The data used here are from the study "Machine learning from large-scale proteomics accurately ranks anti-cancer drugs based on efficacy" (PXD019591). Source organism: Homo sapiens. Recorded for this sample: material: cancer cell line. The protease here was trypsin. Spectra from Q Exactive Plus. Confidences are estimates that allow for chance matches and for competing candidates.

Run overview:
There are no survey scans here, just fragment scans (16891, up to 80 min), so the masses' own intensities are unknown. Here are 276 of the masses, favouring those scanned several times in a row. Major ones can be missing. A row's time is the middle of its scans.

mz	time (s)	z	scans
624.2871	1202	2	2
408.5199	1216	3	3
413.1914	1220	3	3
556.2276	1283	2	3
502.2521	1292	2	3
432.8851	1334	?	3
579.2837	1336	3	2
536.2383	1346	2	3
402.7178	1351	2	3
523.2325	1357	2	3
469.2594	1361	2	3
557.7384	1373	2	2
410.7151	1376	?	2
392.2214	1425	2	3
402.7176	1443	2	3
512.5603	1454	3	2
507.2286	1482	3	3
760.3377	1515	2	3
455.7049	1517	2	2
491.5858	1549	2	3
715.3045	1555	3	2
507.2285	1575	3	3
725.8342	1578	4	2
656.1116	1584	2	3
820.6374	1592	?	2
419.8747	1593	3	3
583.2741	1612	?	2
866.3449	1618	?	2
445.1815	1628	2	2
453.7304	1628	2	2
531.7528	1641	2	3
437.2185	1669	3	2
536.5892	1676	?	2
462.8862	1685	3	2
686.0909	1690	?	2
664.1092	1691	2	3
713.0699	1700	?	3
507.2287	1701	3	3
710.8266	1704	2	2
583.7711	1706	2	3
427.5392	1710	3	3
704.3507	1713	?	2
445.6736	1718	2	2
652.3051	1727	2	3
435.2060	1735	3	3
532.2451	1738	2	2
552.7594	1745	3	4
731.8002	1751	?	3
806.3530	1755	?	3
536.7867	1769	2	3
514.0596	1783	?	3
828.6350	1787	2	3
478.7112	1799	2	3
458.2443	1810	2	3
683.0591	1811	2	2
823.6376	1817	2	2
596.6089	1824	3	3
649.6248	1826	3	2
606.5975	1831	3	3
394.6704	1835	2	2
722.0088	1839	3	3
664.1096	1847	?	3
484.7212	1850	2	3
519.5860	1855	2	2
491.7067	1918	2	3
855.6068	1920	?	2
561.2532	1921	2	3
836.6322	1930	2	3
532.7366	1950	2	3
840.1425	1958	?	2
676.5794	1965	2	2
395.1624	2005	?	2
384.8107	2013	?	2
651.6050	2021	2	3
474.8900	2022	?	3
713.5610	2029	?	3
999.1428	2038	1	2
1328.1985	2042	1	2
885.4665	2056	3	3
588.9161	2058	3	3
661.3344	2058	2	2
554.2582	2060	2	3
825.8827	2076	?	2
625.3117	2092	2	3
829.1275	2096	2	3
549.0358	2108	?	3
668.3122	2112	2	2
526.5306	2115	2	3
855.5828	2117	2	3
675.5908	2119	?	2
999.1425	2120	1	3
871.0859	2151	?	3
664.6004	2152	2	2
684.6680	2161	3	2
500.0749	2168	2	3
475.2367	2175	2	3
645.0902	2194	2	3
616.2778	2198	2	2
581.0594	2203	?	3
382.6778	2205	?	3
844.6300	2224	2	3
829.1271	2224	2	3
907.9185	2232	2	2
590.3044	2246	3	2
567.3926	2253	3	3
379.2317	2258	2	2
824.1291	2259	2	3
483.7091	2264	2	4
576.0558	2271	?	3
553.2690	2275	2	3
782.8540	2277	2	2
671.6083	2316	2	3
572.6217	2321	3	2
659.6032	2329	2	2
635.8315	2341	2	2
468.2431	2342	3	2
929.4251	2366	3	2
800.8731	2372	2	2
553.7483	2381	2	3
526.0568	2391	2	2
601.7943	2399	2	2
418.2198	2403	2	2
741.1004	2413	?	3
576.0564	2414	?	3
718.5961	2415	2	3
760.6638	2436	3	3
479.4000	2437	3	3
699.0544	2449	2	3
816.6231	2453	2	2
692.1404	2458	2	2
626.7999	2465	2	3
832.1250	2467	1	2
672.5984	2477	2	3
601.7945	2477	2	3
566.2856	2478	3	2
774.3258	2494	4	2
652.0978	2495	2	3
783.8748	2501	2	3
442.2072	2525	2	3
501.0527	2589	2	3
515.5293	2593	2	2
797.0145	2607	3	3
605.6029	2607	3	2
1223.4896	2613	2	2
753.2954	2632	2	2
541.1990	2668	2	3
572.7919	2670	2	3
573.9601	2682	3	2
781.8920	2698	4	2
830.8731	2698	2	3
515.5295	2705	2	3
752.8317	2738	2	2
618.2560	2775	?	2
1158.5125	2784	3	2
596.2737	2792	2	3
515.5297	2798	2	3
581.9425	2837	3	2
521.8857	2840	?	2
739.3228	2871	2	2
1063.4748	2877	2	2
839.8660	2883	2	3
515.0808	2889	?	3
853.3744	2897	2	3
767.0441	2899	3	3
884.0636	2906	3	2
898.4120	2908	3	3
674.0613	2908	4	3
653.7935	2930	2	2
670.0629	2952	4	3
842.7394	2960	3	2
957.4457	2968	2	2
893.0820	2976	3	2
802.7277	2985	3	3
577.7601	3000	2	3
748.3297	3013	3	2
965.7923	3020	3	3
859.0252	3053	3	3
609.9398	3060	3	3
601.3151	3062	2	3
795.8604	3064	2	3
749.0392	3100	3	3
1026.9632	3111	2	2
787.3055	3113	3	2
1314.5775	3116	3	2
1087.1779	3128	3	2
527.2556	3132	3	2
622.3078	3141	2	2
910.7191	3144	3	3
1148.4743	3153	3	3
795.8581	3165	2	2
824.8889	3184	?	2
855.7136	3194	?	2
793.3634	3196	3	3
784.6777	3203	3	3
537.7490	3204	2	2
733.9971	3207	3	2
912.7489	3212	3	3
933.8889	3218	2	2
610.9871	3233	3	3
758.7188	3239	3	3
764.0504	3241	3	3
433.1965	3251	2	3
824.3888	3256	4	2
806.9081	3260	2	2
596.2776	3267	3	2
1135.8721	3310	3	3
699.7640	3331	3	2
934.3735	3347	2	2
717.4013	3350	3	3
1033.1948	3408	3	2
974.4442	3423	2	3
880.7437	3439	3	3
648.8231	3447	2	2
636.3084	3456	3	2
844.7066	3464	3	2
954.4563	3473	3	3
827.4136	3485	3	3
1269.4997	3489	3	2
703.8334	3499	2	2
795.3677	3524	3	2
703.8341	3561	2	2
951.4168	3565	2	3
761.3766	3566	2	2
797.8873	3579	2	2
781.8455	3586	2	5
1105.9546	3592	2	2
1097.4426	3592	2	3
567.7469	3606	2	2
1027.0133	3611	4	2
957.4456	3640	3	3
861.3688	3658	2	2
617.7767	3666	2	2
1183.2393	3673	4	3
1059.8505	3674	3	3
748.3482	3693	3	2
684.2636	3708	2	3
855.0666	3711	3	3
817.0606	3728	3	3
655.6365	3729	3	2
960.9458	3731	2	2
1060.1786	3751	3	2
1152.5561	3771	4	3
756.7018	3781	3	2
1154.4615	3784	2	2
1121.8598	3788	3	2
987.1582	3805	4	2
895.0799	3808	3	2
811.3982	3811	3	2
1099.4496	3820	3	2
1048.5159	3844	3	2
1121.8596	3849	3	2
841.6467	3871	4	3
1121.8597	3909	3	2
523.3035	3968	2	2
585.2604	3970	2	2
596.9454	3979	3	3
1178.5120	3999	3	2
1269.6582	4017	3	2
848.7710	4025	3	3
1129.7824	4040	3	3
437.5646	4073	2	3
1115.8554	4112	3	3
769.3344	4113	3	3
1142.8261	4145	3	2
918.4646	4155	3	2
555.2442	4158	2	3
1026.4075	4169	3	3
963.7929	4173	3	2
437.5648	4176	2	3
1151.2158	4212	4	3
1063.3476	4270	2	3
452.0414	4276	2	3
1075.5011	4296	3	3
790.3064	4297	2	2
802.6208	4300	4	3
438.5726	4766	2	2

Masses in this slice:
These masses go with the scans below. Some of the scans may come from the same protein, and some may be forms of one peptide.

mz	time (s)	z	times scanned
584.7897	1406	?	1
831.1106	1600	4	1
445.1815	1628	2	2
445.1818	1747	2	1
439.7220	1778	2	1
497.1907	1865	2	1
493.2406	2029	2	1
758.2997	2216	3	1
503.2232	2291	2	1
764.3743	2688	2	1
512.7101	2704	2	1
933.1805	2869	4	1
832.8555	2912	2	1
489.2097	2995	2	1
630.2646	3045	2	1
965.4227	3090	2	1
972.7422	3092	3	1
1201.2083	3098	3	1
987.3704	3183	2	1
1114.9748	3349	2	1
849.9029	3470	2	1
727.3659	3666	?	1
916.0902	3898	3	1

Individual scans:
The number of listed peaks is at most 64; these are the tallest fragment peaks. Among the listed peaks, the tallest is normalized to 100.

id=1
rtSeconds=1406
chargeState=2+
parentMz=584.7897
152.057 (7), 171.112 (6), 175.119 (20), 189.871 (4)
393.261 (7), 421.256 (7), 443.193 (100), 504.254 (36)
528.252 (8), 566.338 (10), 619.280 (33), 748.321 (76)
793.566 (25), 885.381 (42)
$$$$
Hits:
1) LGIHEDSQNR, probability 99%
From: Heat shock protein HSP 90-alpha (HSP90AA1, P07900)
Peak labels: 171.11 [b2]; 175.12 [y1]; 393.26 [a4]; 421.26 [b4]; 443.19 [y7++]; 504.25 [y4]; 528.25 [y9++]; 619.28 [y5]; 748.32 [y6]; 885.38 [y7]

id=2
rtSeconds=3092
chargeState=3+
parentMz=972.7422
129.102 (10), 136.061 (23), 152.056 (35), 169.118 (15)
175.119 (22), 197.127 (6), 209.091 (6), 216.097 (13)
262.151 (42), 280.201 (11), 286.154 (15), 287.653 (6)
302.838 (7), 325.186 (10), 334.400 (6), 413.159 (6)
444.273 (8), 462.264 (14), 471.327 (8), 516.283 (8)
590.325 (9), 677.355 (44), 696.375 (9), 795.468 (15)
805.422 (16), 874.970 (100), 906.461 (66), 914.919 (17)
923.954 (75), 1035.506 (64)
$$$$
Hits:
1) SQS[+79.9663]SEGVSSLSSS[+79.9663]PSNSLETQSQSLSR, probability 10%
2) SQSS[+79.9663]EGVSSLSSS[+79.9663]PSNSLETQSQSLSR, probability 5%
3) SQSSEGVS[+79.9663]SLSSS[+79.9663]PSNSLETQSQSLSR, probability 5%
4) SQSSEGVSSLSSS[+79.9663]PSNS[+79.9663]LETQSQSLSR, probability 5%
From: Ubiquitin conjugation factor E4 B (UBE4B, O95155), if the peptide is right
Peak labels (top candidate): 175.12 [y1]; 216.10 [b2]; 262.15 [y2]; 462.26 [y4]; 590.33 [y5]; 677.36 [y6]; 805.42 [y7]; 906.46 [y8]; 1035.51 [y9]

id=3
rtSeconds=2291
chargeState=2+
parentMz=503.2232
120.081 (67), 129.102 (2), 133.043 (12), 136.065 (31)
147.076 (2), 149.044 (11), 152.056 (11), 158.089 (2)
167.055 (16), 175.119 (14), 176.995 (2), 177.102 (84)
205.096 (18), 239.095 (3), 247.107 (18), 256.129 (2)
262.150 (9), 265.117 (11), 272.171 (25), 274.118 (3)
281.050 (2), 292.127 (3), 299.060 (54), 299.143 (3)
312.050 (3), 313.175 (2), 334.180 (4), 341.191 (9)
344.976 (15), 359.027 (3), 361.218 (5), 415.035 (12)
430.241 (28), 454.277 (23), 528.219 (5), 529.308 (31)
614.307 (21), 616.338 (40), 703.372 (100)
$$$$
Hits:
1) GFSSVS[+79.9663]VSR, probability 99%
From: Keratin, type II cytoskeletal 6A (KRT6A, P02538) (or a close relative), a common contaminant
Peak labels: 120.08 [immonium F]; 158.09 [y1-NH3]; 175.12 [y1]; 177.10 [a2]; 205.10 [b2]; 262.15 [y2]; 274.12 [b3-H2O]; 292.13 [b3]; 361.22 [y3]; 430.24 [y4-H3PO4]; 528.22 [y4]; 529.31 [y5-H3PO4]; 616.34 [y6-H3PO4]; 703.37 [y7-H3PO4]

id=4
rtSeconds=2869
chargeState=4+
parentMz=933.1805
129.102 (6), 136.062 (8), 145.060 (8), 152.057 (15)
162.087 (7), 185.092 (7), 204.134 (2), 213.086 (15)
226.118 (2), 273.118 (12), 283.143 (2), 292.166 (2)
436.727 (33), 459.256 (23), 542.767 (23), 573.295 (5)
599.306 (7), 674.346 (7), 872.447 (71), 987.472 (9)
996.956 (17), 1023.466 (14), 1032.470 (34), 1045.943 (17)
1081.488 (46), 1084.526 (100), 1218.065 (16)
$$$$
Hits:
1) KYTLENKEEGSLS[+79.9663]DTEADAVSGQLPDPTTNPSAGK, probability 25%
2) KYTLENKEEGS[+79.9663]LSDTEADAVSGQLPDPTTNPSAGK, probability 25%
3) KYT[+79.9663]LENKEEGSLSDTEADAVSGQLPDPTTNPSAGK, probability 20%
4) KYTLENKEEGSLSDT[+79.9663]EADAVSGQLPDPTTNPSAGK, probability 15%
From: Leucine-rich repeat-containing protein 47 (LRRC47, Q8N1G4)
Peak labels (top candidate): 129.10 [y1-H2O]; 145.06 [internal-GS]; 185.09 [internal-PS]; 204.13 [y2]; 213.09 [internal-PD]; 273.12 [internal-SGQ]; 292.17 [b2]; 436.73 [y9++]; 459.26 [y5]; 542.77 [y11++]; 573.30 [y6]; 599.31 [y12++]; 674.35 [y7]; 872.45 [y9]; 987.47 [y10]; 996.96 [b18-H3PO4++]; 1032.47 [y30+++]; 1045.94 [b18++]; 1084.53 [y11]; 1218.07 [b23-H3PO4++]

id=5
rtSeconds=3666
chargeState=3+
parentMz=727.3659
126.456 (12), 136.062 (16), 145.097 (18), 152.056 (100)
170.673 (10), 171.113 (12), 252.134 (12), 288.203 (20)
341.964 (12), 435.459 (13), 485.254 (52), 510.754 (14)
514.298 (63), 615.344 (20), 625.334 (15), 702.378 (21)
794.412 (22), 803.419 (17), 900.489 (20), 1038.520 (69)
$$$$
Hits:
1) TAPTALGITLSSS[+79.9663]PTSTPELR, probability 55%
2) TAPTALGITLS[+79.9663]SSPTSTPELR, probability 10%
3) TAPTALGITLSS[+79.9663]SPTSTPELR, probability 10%
4) T[+79.9663]APTALGITLSSSPTSTPELR, probability 5%
From: Multiple PDZ domain protein (MPDZ, O75970), if the peptide is right
Peak labels (top candidate): 145.10 [a2]; 171.11 [internal-LG]; 252.13 [b3-H2O]; 288.20 [y2]; 485.25 [y9-H3PO4++]; 514.30 [y4]; 615.34 [y5]; 702.38 [y6]; 803.42 [y7]

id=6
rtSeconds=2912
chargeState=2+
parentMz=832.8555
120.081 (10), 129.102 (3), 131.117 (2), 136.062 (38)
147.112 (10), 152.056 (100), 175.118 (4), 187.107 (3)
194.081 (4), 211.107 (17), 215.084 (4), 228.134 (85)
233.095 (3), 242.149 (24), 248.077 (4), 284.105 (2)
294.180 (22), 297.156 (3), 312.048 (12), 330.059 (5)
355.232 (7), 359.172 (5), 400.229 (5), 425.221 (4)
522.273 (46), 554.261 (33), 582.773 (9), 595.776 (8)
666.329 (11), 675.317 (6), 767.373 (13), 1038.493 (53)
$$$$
Hits:
1) VQMTS[+79.9663]PSSTGSPMFK, probability 98%
From: Nuclear pore complex protein Nup153 (NUP153, P49790)
Peak labels: 120.08 [immonium F]; 129.10 [y1-H2O]; 147.11 [y1]; 211.11 [b2-NH3]; 215.08 [internal-MT-H2O]; 228.13 [b2]; 233.10 [internal-MT]; 294.18 [y2]; 359.17 [b3]; 425.22 [y3]; 522.27 [y4]; 554.26 [y11-H3PO4++]; 666.33 [y6]; 767.37 [y7]; 1038.49 [y10]

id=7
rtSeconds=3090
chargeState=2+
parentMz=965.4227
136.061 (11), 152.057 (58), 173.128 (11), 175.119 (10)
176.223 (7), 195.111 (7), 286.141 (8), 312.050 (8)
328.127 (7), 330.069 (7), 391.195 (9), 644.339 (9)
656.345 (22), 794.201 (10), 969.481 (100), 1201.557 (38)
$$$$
Hits:
1) SNSGLATYS[+79.9663]PPMGPVSER, probability 85%
From: Neurofibromin (NF1, P21359)
Peak labels: 175.12 [y1]; 195.11 [internal-PP]; 328.13 [b4-H2O]; 391.20 [y3]; 644.34 [y6]; 969.48 [y9]; 1201.56 [y11-H3PO4]

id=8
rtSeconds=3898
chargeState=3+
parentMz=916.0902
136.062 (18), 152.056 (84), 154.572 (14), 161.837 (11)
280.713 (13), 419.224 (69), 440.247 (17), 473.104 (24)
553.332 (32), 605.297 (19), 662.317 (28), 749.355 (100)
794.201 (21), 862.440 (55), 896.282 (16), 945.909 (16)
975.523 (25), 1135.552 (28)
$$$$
Hits:
1) VASIS[+79.9663]LPTSC[+57.0215]ASAGTQC[+57.0215]LISGWGNTK, probability 35%
2) VAS[+79.9663]ISLPTSC[+57.0215]ASAGTQC[+57.0215]LISGWGNTK, probability 25%
3) VASISLPTSC[+57.0215]AS[+79.9663]AGTQC[+57.0215]LISGWGNTK, probability 10%
4) VASISLPTS[+79.9663]C[+57.0215]ASAGTQC[+57.0215]LISGWGNTK, probability 10%
From: Serine protease 1 (PRSS1, P00760, Bos taurus), a common contaminant, if the peptide is right
Peak labels (top candidate): 419.22 [y4]; 440.25 [b5-H3PO4]; 553.33 [b6-H3PO4]; 605.30 [y5]; 662.32 [y6]; 749.36 [y7]; 862.44 [y8]; 975.52 [y9]; 1135.55 [y10]

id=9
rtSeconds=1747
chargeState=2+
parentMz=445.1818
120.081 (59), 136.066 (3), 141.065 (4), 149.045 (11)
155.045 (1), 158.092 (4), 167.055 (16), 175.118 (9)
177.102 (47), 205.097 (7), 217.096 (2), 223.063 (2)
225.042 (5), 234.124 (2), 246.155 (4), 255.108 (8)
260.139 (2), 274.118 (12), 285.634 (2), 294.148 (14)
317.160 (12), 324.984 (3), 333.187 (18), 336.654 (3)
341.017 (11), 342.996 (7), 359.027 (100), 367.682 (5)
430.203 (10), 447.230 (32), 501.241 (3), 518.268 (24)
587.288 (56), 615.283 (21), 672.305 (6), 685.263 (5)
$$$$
Hits:
1) GFS[+79.9663]ANSAR, probability 99%
From: Keratin, type II cytoskeletal 6A (KRT6A, P02538) (or a close relative), a common contaminant
Peak labels: 120.08 [immonium F]; 158.09 [y1-NH3]; 175.12 [y1]; 177.10 [a2]; 205.10 [b2]; 246.16 [y2]; 274.12 [b3-H3PO4]; 294.15 [y6-H3PO4++]; 333.19 [y3]; 367.68 [y7-H3PO4++]; 430.20 [y4-NH3]; 447.23 [y4]; 501.24 [y5-NH3]; 518.27 [y5]; 587.29 [y6-H3PO4]; 685.26 [y6]

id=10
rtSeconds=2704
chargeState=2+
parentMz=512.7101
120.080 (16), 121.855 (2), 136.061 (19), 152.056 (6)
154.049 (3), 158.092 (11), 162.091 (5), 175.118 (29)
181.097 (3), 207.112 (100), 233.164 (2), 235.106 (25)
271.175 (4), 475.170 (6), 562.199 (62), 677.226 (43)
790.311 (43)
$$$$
Hits:
1) SFLDSGY[+79.9663]R, probability 99%
From: Vinculin (VCL, P18206)
Peak labels: 120.08 [immonium F]; 158.09 [y1-NH3]; 175.12 [y1]; 207.11 [a2]; 235.11 [b2]; 475.17 [y3]; 562.20 [y4]; 677.23 [y5]; 790.31 [y6]

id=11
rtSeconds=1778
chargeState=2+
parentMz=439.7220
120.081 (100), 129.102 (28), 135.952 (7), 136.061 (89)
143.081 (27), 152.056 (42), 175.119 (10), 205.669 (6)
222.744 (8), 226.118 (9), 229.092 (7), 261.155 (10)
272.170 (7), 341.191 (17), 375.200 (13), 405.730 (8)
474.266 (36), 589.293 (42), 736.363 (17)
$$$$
Hits:
1) AAFDVNNK, probability 99%
From: Breakpoint cluster region protein (BCR, P11274)
Peak labels: 120.08 [immonium F]; 129.10 [y1-H2O]; 143.08 [b2]; 229.09 [internal-NN]; 261.16 [y2]; 375.20 [y3]; 474.27 [y4]; 589.29 [y5]; 736.36 [y6]

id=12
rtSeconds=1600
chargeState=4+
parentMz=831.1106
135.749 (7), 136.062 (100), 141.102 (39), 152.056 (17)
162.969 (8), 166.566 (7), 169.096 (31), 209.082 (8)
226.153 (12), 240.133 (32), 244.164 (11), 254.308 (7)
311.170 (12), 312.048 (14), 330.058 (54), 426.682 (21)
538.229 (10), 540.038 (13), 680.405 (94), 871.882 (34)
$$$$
Hits:
1) APAASEGNHTDGAEEAAGSC[+57.0215]AQAPSHS[+79.9663]PPNKPK, probability 45%
2) APAASEGNHTDGAEEAAGSC[+57.0215]AQAPS[+79.9663]HSPPNKPK, probability 10%
From: Ubiquitin carboxyl-terminal hydrolase BAP1 (BAP1, Q92560), if the peptide is right
Peak labels (top candidate): 141.10 [a2]; 169.10 [b2]; 226.15 [y2-H2O]; 240.13 [b3]; 244.16 [y2]; 311.17 [b4]; 680.41 [y6]; 871.88 [y16++]

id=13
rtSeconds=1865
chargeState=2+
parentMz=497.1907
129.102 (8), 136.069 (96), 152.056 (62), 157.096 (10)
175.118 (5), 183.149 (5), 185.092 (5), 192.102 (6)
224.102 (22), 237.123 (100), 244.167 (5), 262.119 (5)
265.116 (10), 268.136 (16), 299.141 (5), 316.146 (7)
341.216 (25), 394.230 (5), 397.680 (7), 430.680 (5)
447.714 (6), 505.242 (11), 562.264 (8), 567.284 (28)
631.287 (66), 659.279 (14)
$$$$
Hits:
1) TYS[+79.9663]GPM[+15.9949]NK, probability 99%
From: Protein POF1B (POF1B, Q8WVV4)
Peak labels: 129.10 [y1-H2O]; 237.12 [a2]; 265.12 [b2]; 316.15 [y6-H3PO4++]; 397.68 [y7-H3PO4++]; 505.24 [y4]; 562.26 [y5]; 631.29 [y6-H3PO4]

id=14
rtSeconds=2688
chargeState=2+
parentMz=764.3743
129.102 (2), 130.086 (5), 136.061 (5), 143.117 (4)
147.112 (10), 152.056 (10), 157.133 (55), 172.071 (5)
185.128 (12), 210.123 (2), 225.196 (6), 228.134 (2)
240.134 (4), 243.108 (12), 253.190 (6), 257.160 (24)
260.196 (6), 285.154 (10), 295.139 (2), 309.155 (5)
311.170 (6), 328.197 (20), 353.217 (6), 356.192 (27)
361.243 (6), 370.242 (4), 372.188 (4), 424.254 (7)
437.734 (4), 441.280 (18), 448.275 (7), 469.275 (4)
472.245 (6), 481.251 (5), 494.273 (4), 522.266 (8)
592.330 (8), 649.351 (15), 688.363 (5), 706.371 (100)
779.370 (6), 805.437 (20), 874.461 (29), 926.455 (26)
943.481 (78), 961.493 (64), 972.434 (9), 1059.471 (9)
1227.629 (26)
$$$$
Hits:
1) AIGGGLSS[+79.9663]VGGGSSTIK, probability 99%
From: Keratin, type II cytoskeletal 6A (KRT6A, P02538) (or a close relative), a common contaminant
Peak labels: 129.10 [y1-H2O]; 130.09 [y1-NH3]; 147.11 [y1]; 157.13 [a2]; 172.07 [internal-GGG]; 185.13 [b2]; 228.13 [internal-IGG]; 260.20 [y2]; 285.15 [internal-IGGG]; 328.20 [a5]; 356.19 [b5]; 361.24 [y3]; 437.73 [y10-H3PO4++]; 441.28 [a6]; 448.28 [y4]; 469.28 [b6]; 481.25 [y11-H3PO4++]; 592.33 [y6]; 649.35 [y7]; 688.36 [y8-H2O]; 706.37 [y8]; 805.44 [y9]; 874.46 [y10-H3PO4]; 961.49 [y11-H3PO4]; 972.43 [y10]; 1059.47 [y11]

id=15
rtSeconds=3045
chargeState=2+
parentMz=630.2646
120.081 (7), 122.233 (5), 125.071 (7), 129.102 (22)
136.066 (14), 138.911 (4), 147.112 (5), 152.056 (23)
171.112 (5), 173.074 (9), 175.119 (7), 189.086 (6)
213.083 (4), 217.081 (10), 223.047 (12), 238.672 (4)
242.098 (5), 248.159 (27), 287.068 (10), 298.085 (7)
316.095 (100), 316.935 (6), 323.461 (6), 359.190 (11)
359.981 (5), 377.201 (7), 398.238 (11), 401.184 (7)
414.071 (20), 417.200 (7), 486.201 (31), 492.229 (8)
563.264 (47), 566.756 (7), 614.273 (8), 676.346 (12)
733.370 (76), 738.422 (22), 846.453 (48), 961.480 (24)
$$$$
Hits:
1) S[+79.9663]MDLGIADETK, probability 99%
From: Partitioning defective 3 homolog (PARD3, Q8TEW0)
Peak labels: 129.10 [y1-H2O]; 147.11 [y1]; 171.11 [internal-LG]; 248.16 [y2]; 316.10 [b3-H3PO4]; 359.19 [y3-H2O]; 377.20 [y3]; 414.07 [b3]; 486.20 [b5-H3PO4]; 492.23 [y4]; 563.26 [y5]; 676.35 [y6]; 733.37 [y7]; 846.45 [y8]; 961.48 [y9]

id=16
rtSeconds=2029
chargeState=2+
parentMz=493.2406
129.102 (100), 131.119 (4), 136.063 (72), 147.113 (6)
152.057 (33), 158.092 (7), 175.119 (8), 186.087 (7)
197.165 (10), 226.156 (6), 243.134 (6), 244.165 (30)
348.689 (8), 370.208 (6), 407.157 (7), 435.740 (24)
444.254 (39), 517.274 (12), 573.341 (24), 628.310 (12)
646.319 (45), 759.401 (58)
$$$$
Hits: not identified

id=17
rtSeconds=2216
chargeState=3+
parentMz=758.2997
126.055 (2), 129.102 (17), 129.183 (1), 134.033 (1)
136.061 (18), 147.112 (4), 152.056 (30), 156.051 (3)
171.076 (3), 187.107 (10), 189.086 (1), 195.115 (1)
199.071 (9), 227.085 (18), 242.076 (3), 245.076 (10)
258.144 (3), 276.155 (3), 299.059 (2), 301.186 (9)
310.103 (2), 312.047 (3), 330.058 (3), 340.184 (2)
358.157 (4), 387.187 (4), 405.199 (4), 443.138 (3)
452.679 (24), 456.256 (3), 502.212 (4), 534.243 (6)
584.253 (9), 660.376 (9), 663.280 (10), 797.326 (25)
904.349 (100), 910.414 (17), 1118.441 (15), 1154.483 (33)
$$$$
Hits:
1) ESEDKPEIEDVGS[+79.9663]DEEEEK, probability 90%
From: Heat shock protein HSP 90-alpha (HSP90AA1, P07900)
Peak labels: 129.10 [y1-H2O]; 147.11 [y1]; 189.09 [a2]; 199.07 [b2-H2O]; 245.08 [internal-ED]; 258.14 [y2-H2O]; 276.16 [y2]; 340.18 [internal-PEI]; 387.19 [y3-H2O]; 405.20 [y3]; 443.14 [b4-H2O]; 452.68 [y8-H3PO4++]; 502.21 [y9-H3PO4++]; 534.24 [y4]; 584.25 [internal-PEIED]; 663.28 [y5]; 797.33 [b7-H2O]; 904.35 [y8-H3PO4]; 910.41 [b8-H2O]; 1118.44 [y10-H3PO4]; 1154.48 [b10-H2O]

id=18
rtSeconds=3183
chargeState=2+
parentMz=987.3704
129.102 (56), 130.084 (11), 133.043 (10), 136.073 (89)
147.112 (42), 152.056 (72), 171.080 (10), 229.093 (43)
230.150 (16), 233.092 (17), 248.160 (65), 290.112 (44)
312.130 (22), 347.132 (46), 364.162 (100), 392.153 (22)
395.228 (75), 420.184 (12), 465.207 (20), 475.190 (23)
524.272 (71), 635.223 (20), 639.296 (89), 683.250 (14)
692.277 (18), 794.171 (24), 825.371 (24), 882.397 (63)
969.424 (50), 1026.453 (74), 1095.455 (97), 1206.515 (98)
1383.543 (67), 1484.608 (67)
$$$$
Hits:
1) GGGGYTC[+57.0215]QS[+79.9663]GSGWDEFTK, probability 98%
From: Desmoplakin (DSP, P15924)
Peak labels: 129.10 [y1-H2O]; 130.08 [y1-NH3]; 133.04 [immonium C(cam)]; 136.07 [immonium Y]; 147.11 [y1]; 229.09 [b4]; 230.15 [y2-H2O]; 248.16 [y2]; 364.16 [a5]; 392.15 [b5]; 395.23 [y3]; 475.19 [b6-H2O]; 524.27 [y4]; 635.22 [b7-H2O]; 639.30 [y5]; 825.37 [y6]; 882.40 [y7]; 969.42 [y8]; 1026.45 [y9]; 1484.61 [y13-H3PO4]

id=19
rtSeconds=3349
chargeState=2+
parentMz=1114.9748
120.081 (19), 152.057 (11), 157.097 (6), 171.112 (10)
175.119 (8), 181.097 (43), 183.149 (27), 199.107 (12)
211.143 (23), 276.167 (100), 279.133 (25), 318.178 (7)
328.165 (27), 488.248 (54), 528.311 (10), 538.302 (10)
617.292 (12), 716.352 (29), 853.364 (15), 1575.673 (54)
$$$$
Hits:
1) PLPTFPTSEC[+57.0215]TS[+79.9663]DVEPDTR, probability 35%
2) PLPTFPTS[+79.9663]EC[+57.0215]TSDVEPDTR, probability 25%
3) PLPTFPTSEC[+57.0215]T[+79.9663]SDVEPDTR, probability 20%
4) PLPTFPT[+79.9663]SEC[+57.0215]TSDVEPDTR, probability 10%
From: ATP-dependent RNA helicase DDX54 (DDX54, Q8TDD1)
Peak labels (top candidate): 120.08 [immonium F]; 171.11 [internal-PT-CO]; 175.12 [y1]; 181.10 [internal-PT-H2O]; 183.15 [a2]; 199.11 [internal-PT]; 211.14 [b2]; 276.17 [y2]; 488.25 [y4]; 538.30 [b5-H2O]; 617.29 [y5]; 716.35 [y6]; 1575.67 [y14-H3PO4]

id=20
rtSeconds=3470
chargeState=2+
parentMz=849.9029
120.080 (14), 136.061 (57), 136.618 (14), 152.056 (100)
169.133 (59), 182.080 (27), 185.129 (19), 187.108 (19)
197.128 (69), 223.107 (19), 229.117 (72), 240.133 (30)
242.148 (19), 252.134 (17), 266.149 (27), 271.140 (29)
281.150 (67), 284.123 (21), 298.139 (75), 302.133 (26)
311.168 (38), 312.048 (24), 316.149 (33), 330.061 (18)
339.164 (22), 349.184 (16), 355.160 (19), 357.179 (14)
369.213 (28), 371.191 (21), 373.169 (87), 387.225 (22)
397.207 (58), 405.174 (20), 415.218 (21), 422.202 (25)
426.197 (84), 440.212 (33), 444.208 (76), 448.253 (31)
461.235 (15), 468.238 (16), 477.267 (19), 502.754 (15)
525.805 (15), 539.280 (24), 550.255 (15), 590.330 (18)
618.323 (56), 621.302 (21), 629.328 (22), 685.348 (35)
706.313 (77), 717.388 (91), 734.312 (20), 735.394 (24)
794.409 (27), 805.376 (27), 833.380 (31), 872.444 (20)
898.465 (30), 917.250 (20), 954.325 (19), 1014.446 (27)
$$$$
Hits:
1) IDSVAAQPTATS[+79.9663]PVVY, probability 60%
2) IDSVAAQPTAT[+79.9663]SPVVY, probability 15%
3) IDSVAAQPT[+79.9663]ATSPVVY, probability 15%
From: Nuclear pore complex protein Nup153 (NUP153, P49790)
Peak labels (top candidate): 182.08 [y1]; 229.12 [b2]; 242.15 [internal-VAA]; 271.14 [internal-AAQ]; 281.15 [y2]; 284.12 [internal-DSV-H2O]; 298.14 [b3-H2O]; 302.13 [internal-DSV]; 316.15 [b3]; 371.19 [internal-PTAT]; 373.17 [internal-DSVA]; 387.23 [a4]; 397.21 [b4-H2O]; 415.22 [b4]; 468.24 [b5-H2O]; 477.27 [y4]; 539.28 [b6-H2O]; 685.35 [b7]; 1014.45 [y9]

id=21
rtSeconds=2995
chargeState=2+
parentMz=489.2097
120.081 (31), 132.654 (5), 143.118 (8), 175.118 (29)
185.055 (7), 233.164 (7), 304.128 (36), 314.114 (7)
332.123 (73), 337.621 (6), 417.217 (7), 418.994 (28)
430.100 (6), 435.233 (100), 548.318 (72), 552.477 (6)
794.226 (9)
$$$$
Hits:
1) S[+79.9663]DFIPYR, probability 95%
From: Kinesin-like protein KIF1C (KIF1C, O43896)
Peak labels: 120.08 [immonium F]; 175.12 [y1]; 185.06 [b2-H3PO4]; 332.12 [b3-H3PO4]; 430.10 [b3]; 435.23 [y3]; 548.32 [y4]

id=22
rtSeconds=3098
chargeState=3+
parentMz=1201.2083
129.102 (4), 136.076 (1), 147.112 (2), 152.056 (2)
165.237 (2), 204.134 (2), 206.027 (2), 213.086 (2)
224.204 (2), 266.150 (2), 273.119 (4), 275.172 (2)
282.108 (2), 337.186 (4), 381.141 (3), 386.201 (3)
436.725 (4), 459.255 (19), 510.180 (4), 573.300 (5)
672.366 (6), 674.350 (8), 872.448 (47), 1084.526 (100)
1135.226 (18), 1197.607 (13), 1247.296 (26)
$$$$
Hits:
1) YTLENKEEGSLSDTEADAVS[+79.9663]GQLPDPTTNPSAGK, probability 30%
2) YTLENKEEGSLS[+79.9663]DTEADAVSGQLPDPTTNPSAGK, probability 20%
3) YTLENKEEGS[+79.9663]LSDTEADAVSGQLPDPTTNPSAGK, probability 20%
4) YT[+79.9663]LENKEEGSLSDTEADAVSGQLPDPTTNPSAGK, probability 10%
From: Leucine-rich repeat-containing protein 47 (LRRC47, Q8N1G4), if the peptide is right
Peak labels (top candidate): 129.10 [y1-H2O]; 136.08 [immonium Y]; 147.11 [y1]; 204.13 [y2]; 213.09 [internal-PD]; 275.17 [y3]; 436.73 [y9++]; 459.26 [y5]; 573.30 [y6]; 674.35 [y7]; 872.45 [y9]; 1084.53 [y11]; 1197.61 [y12]

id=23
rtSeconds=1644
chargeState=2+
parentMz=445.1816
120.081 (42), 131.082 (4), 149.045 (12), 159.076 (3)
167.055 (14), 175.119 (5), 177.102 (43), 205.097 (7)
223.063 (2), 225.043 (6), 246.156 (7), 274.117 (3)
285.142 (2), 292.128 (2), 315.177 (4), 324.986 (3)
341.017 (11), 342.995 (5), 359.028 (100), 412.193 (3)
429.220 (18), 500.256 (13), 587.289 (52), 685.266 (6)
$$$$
Same precursor as scan 9, but 2 min earlier. A modification may sit on another residue here, which would move the fragments between the two sites. Recurring here: scan 9's b2, y1, y2 and y6.
Hits:
1) GFSANS[+79.9663]AR, probability 99%
From: Keratin, type II cytoskeletal 6A (KRT6A, P02538) (or a close relative), a common contaminant
Peak labels: 120.08 [immonium F]; 131.08 [internal-SA-CO]; 159.08 [internal-SA]; 175.12 [y1]; 177.10 [a2]; 205.10 [b2]; 246.16 [y2]; 274.12 [b3-H2O]; 292.13 [b3]; 315.18 [y3-H3PO4]; 429.22 [y4-H3PO4]; 500.26 [y5-H3PO4]; 587.29 [y6-H3PO4]; 685.27 [y6]

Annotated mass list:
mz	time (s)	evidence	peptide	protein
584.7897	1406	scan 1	LGIHEDSQNR	HSP90AA1
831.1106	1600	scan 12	APAASEGNHTDGAEEAAGSC[+57.0215]AQAPSHS[+79.9663]PPNKPK (only a guess)	BAP1, if the peptide is right
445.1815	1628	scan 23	GFSANS[+79.9663]AR	KRT6A (or a close relative), a contaminant
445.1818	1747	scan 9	GFS[+79.9663]ANSAR	KRT6A (or a close relative), a contaminant
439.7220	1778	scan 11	AAFDVNNK	BCR
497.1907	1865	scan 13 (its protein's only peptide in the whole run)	TYS[+79.9663]GPM[+15.9949]NK	POF1B (rests on one peptide)
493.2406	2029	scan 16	unlabelled	-
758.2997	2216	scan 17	ESEDKPEIEDVGS[+79.9663]DEEEEK	HSP90AA1
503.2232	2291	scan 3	GFSSVS[+79.9663]VSR	KRT6A (or a close relative), a contaminant
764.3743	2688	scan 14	AIGGGLSS[+79.9663]VGGGSSTIK	KRT6A (or a close relative), a contaminant
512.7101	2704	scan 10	SFLDSGY[+79.9663]R	VCL
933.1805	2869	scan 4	KYTLENKEEGSLS[+79.9663]DTEADAVSGQLPDPTTNPSAGK (site uncertain)	LRRC47
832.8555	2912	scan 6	VQMTS[+79.9663]PSSTGSPMFK	NUP153
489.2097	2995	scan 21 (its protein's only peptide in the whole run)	S[+79.9663]DFIPYR	KIF1C (rests on one peptide)
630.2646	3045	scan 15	S[+79.9663]MDLGIADETK	PARD3
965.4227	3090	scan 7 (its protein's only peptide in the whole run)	SNSGLATYS[+79.9663]PPMGPVSER	NF1 (rests on one peptide)
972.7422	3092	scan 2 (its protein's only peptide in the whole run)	SQS[+79.9663]SEGVSSLSSS[+79.9663]PSNSLETQSQSLSR (only a guess)	UBE4B, if the peptide is right (rests on one peptide)
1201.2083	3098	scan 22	YTLENKEEGSLSDTEADAVS[+79.9663]GQLPDPTTNPSAGK (only a guess)	LRRC47, if the peptide is right
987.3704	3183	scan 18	GGGGYTC[+57.0215]QS[+79.9663]GSGWDEFTK	DSP
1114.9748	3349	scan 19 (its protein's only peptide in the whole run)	PLPTFPTSEC[+57.0215]TS[+79.9663]DVEPDTR (site uncertain)	DDX54 (rests on one peptide)
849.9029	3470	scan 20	IDSVAAQPTATS[+79.9663]PVVY (site uncertain)	NUP153
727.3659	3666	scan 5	TAPTALGITLSSS[+79.9663]PTSTPELR (uncertain)	MPDZ, if the peptide is right
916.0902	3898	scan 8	VASIS[+79.9663]LPTSC[+57.0215]ASAGTQC[+57.0215]LISGWGNTK (only a guess)	PRSS1 of Bos taurus, a contaminant, if the peptide is right

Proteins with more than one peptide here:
- Scans 1 and 17: 2 peptides of Heat shock protein HSP 90-alpha (HSP90AA1, P07900). These scans cover residues 251-269 and 447-456 of its 732 residues.
- Scans 3, 9, 14 and 23: 3 peptides of Keratin, type II cytoskeletal 6A (KRT6A, P02538), a common contaminant. These scans cover residues 17-24, 32-40 and 534-550 of its 564 residues. 2 of the peptides could also come from a close relative.
- Scans 6 and 20: 2 peptides of Nuclear pore complex protein Nup153 (NUP153, P49790). These scans cover residues 512-526 and 622-637 of its 1475 residues.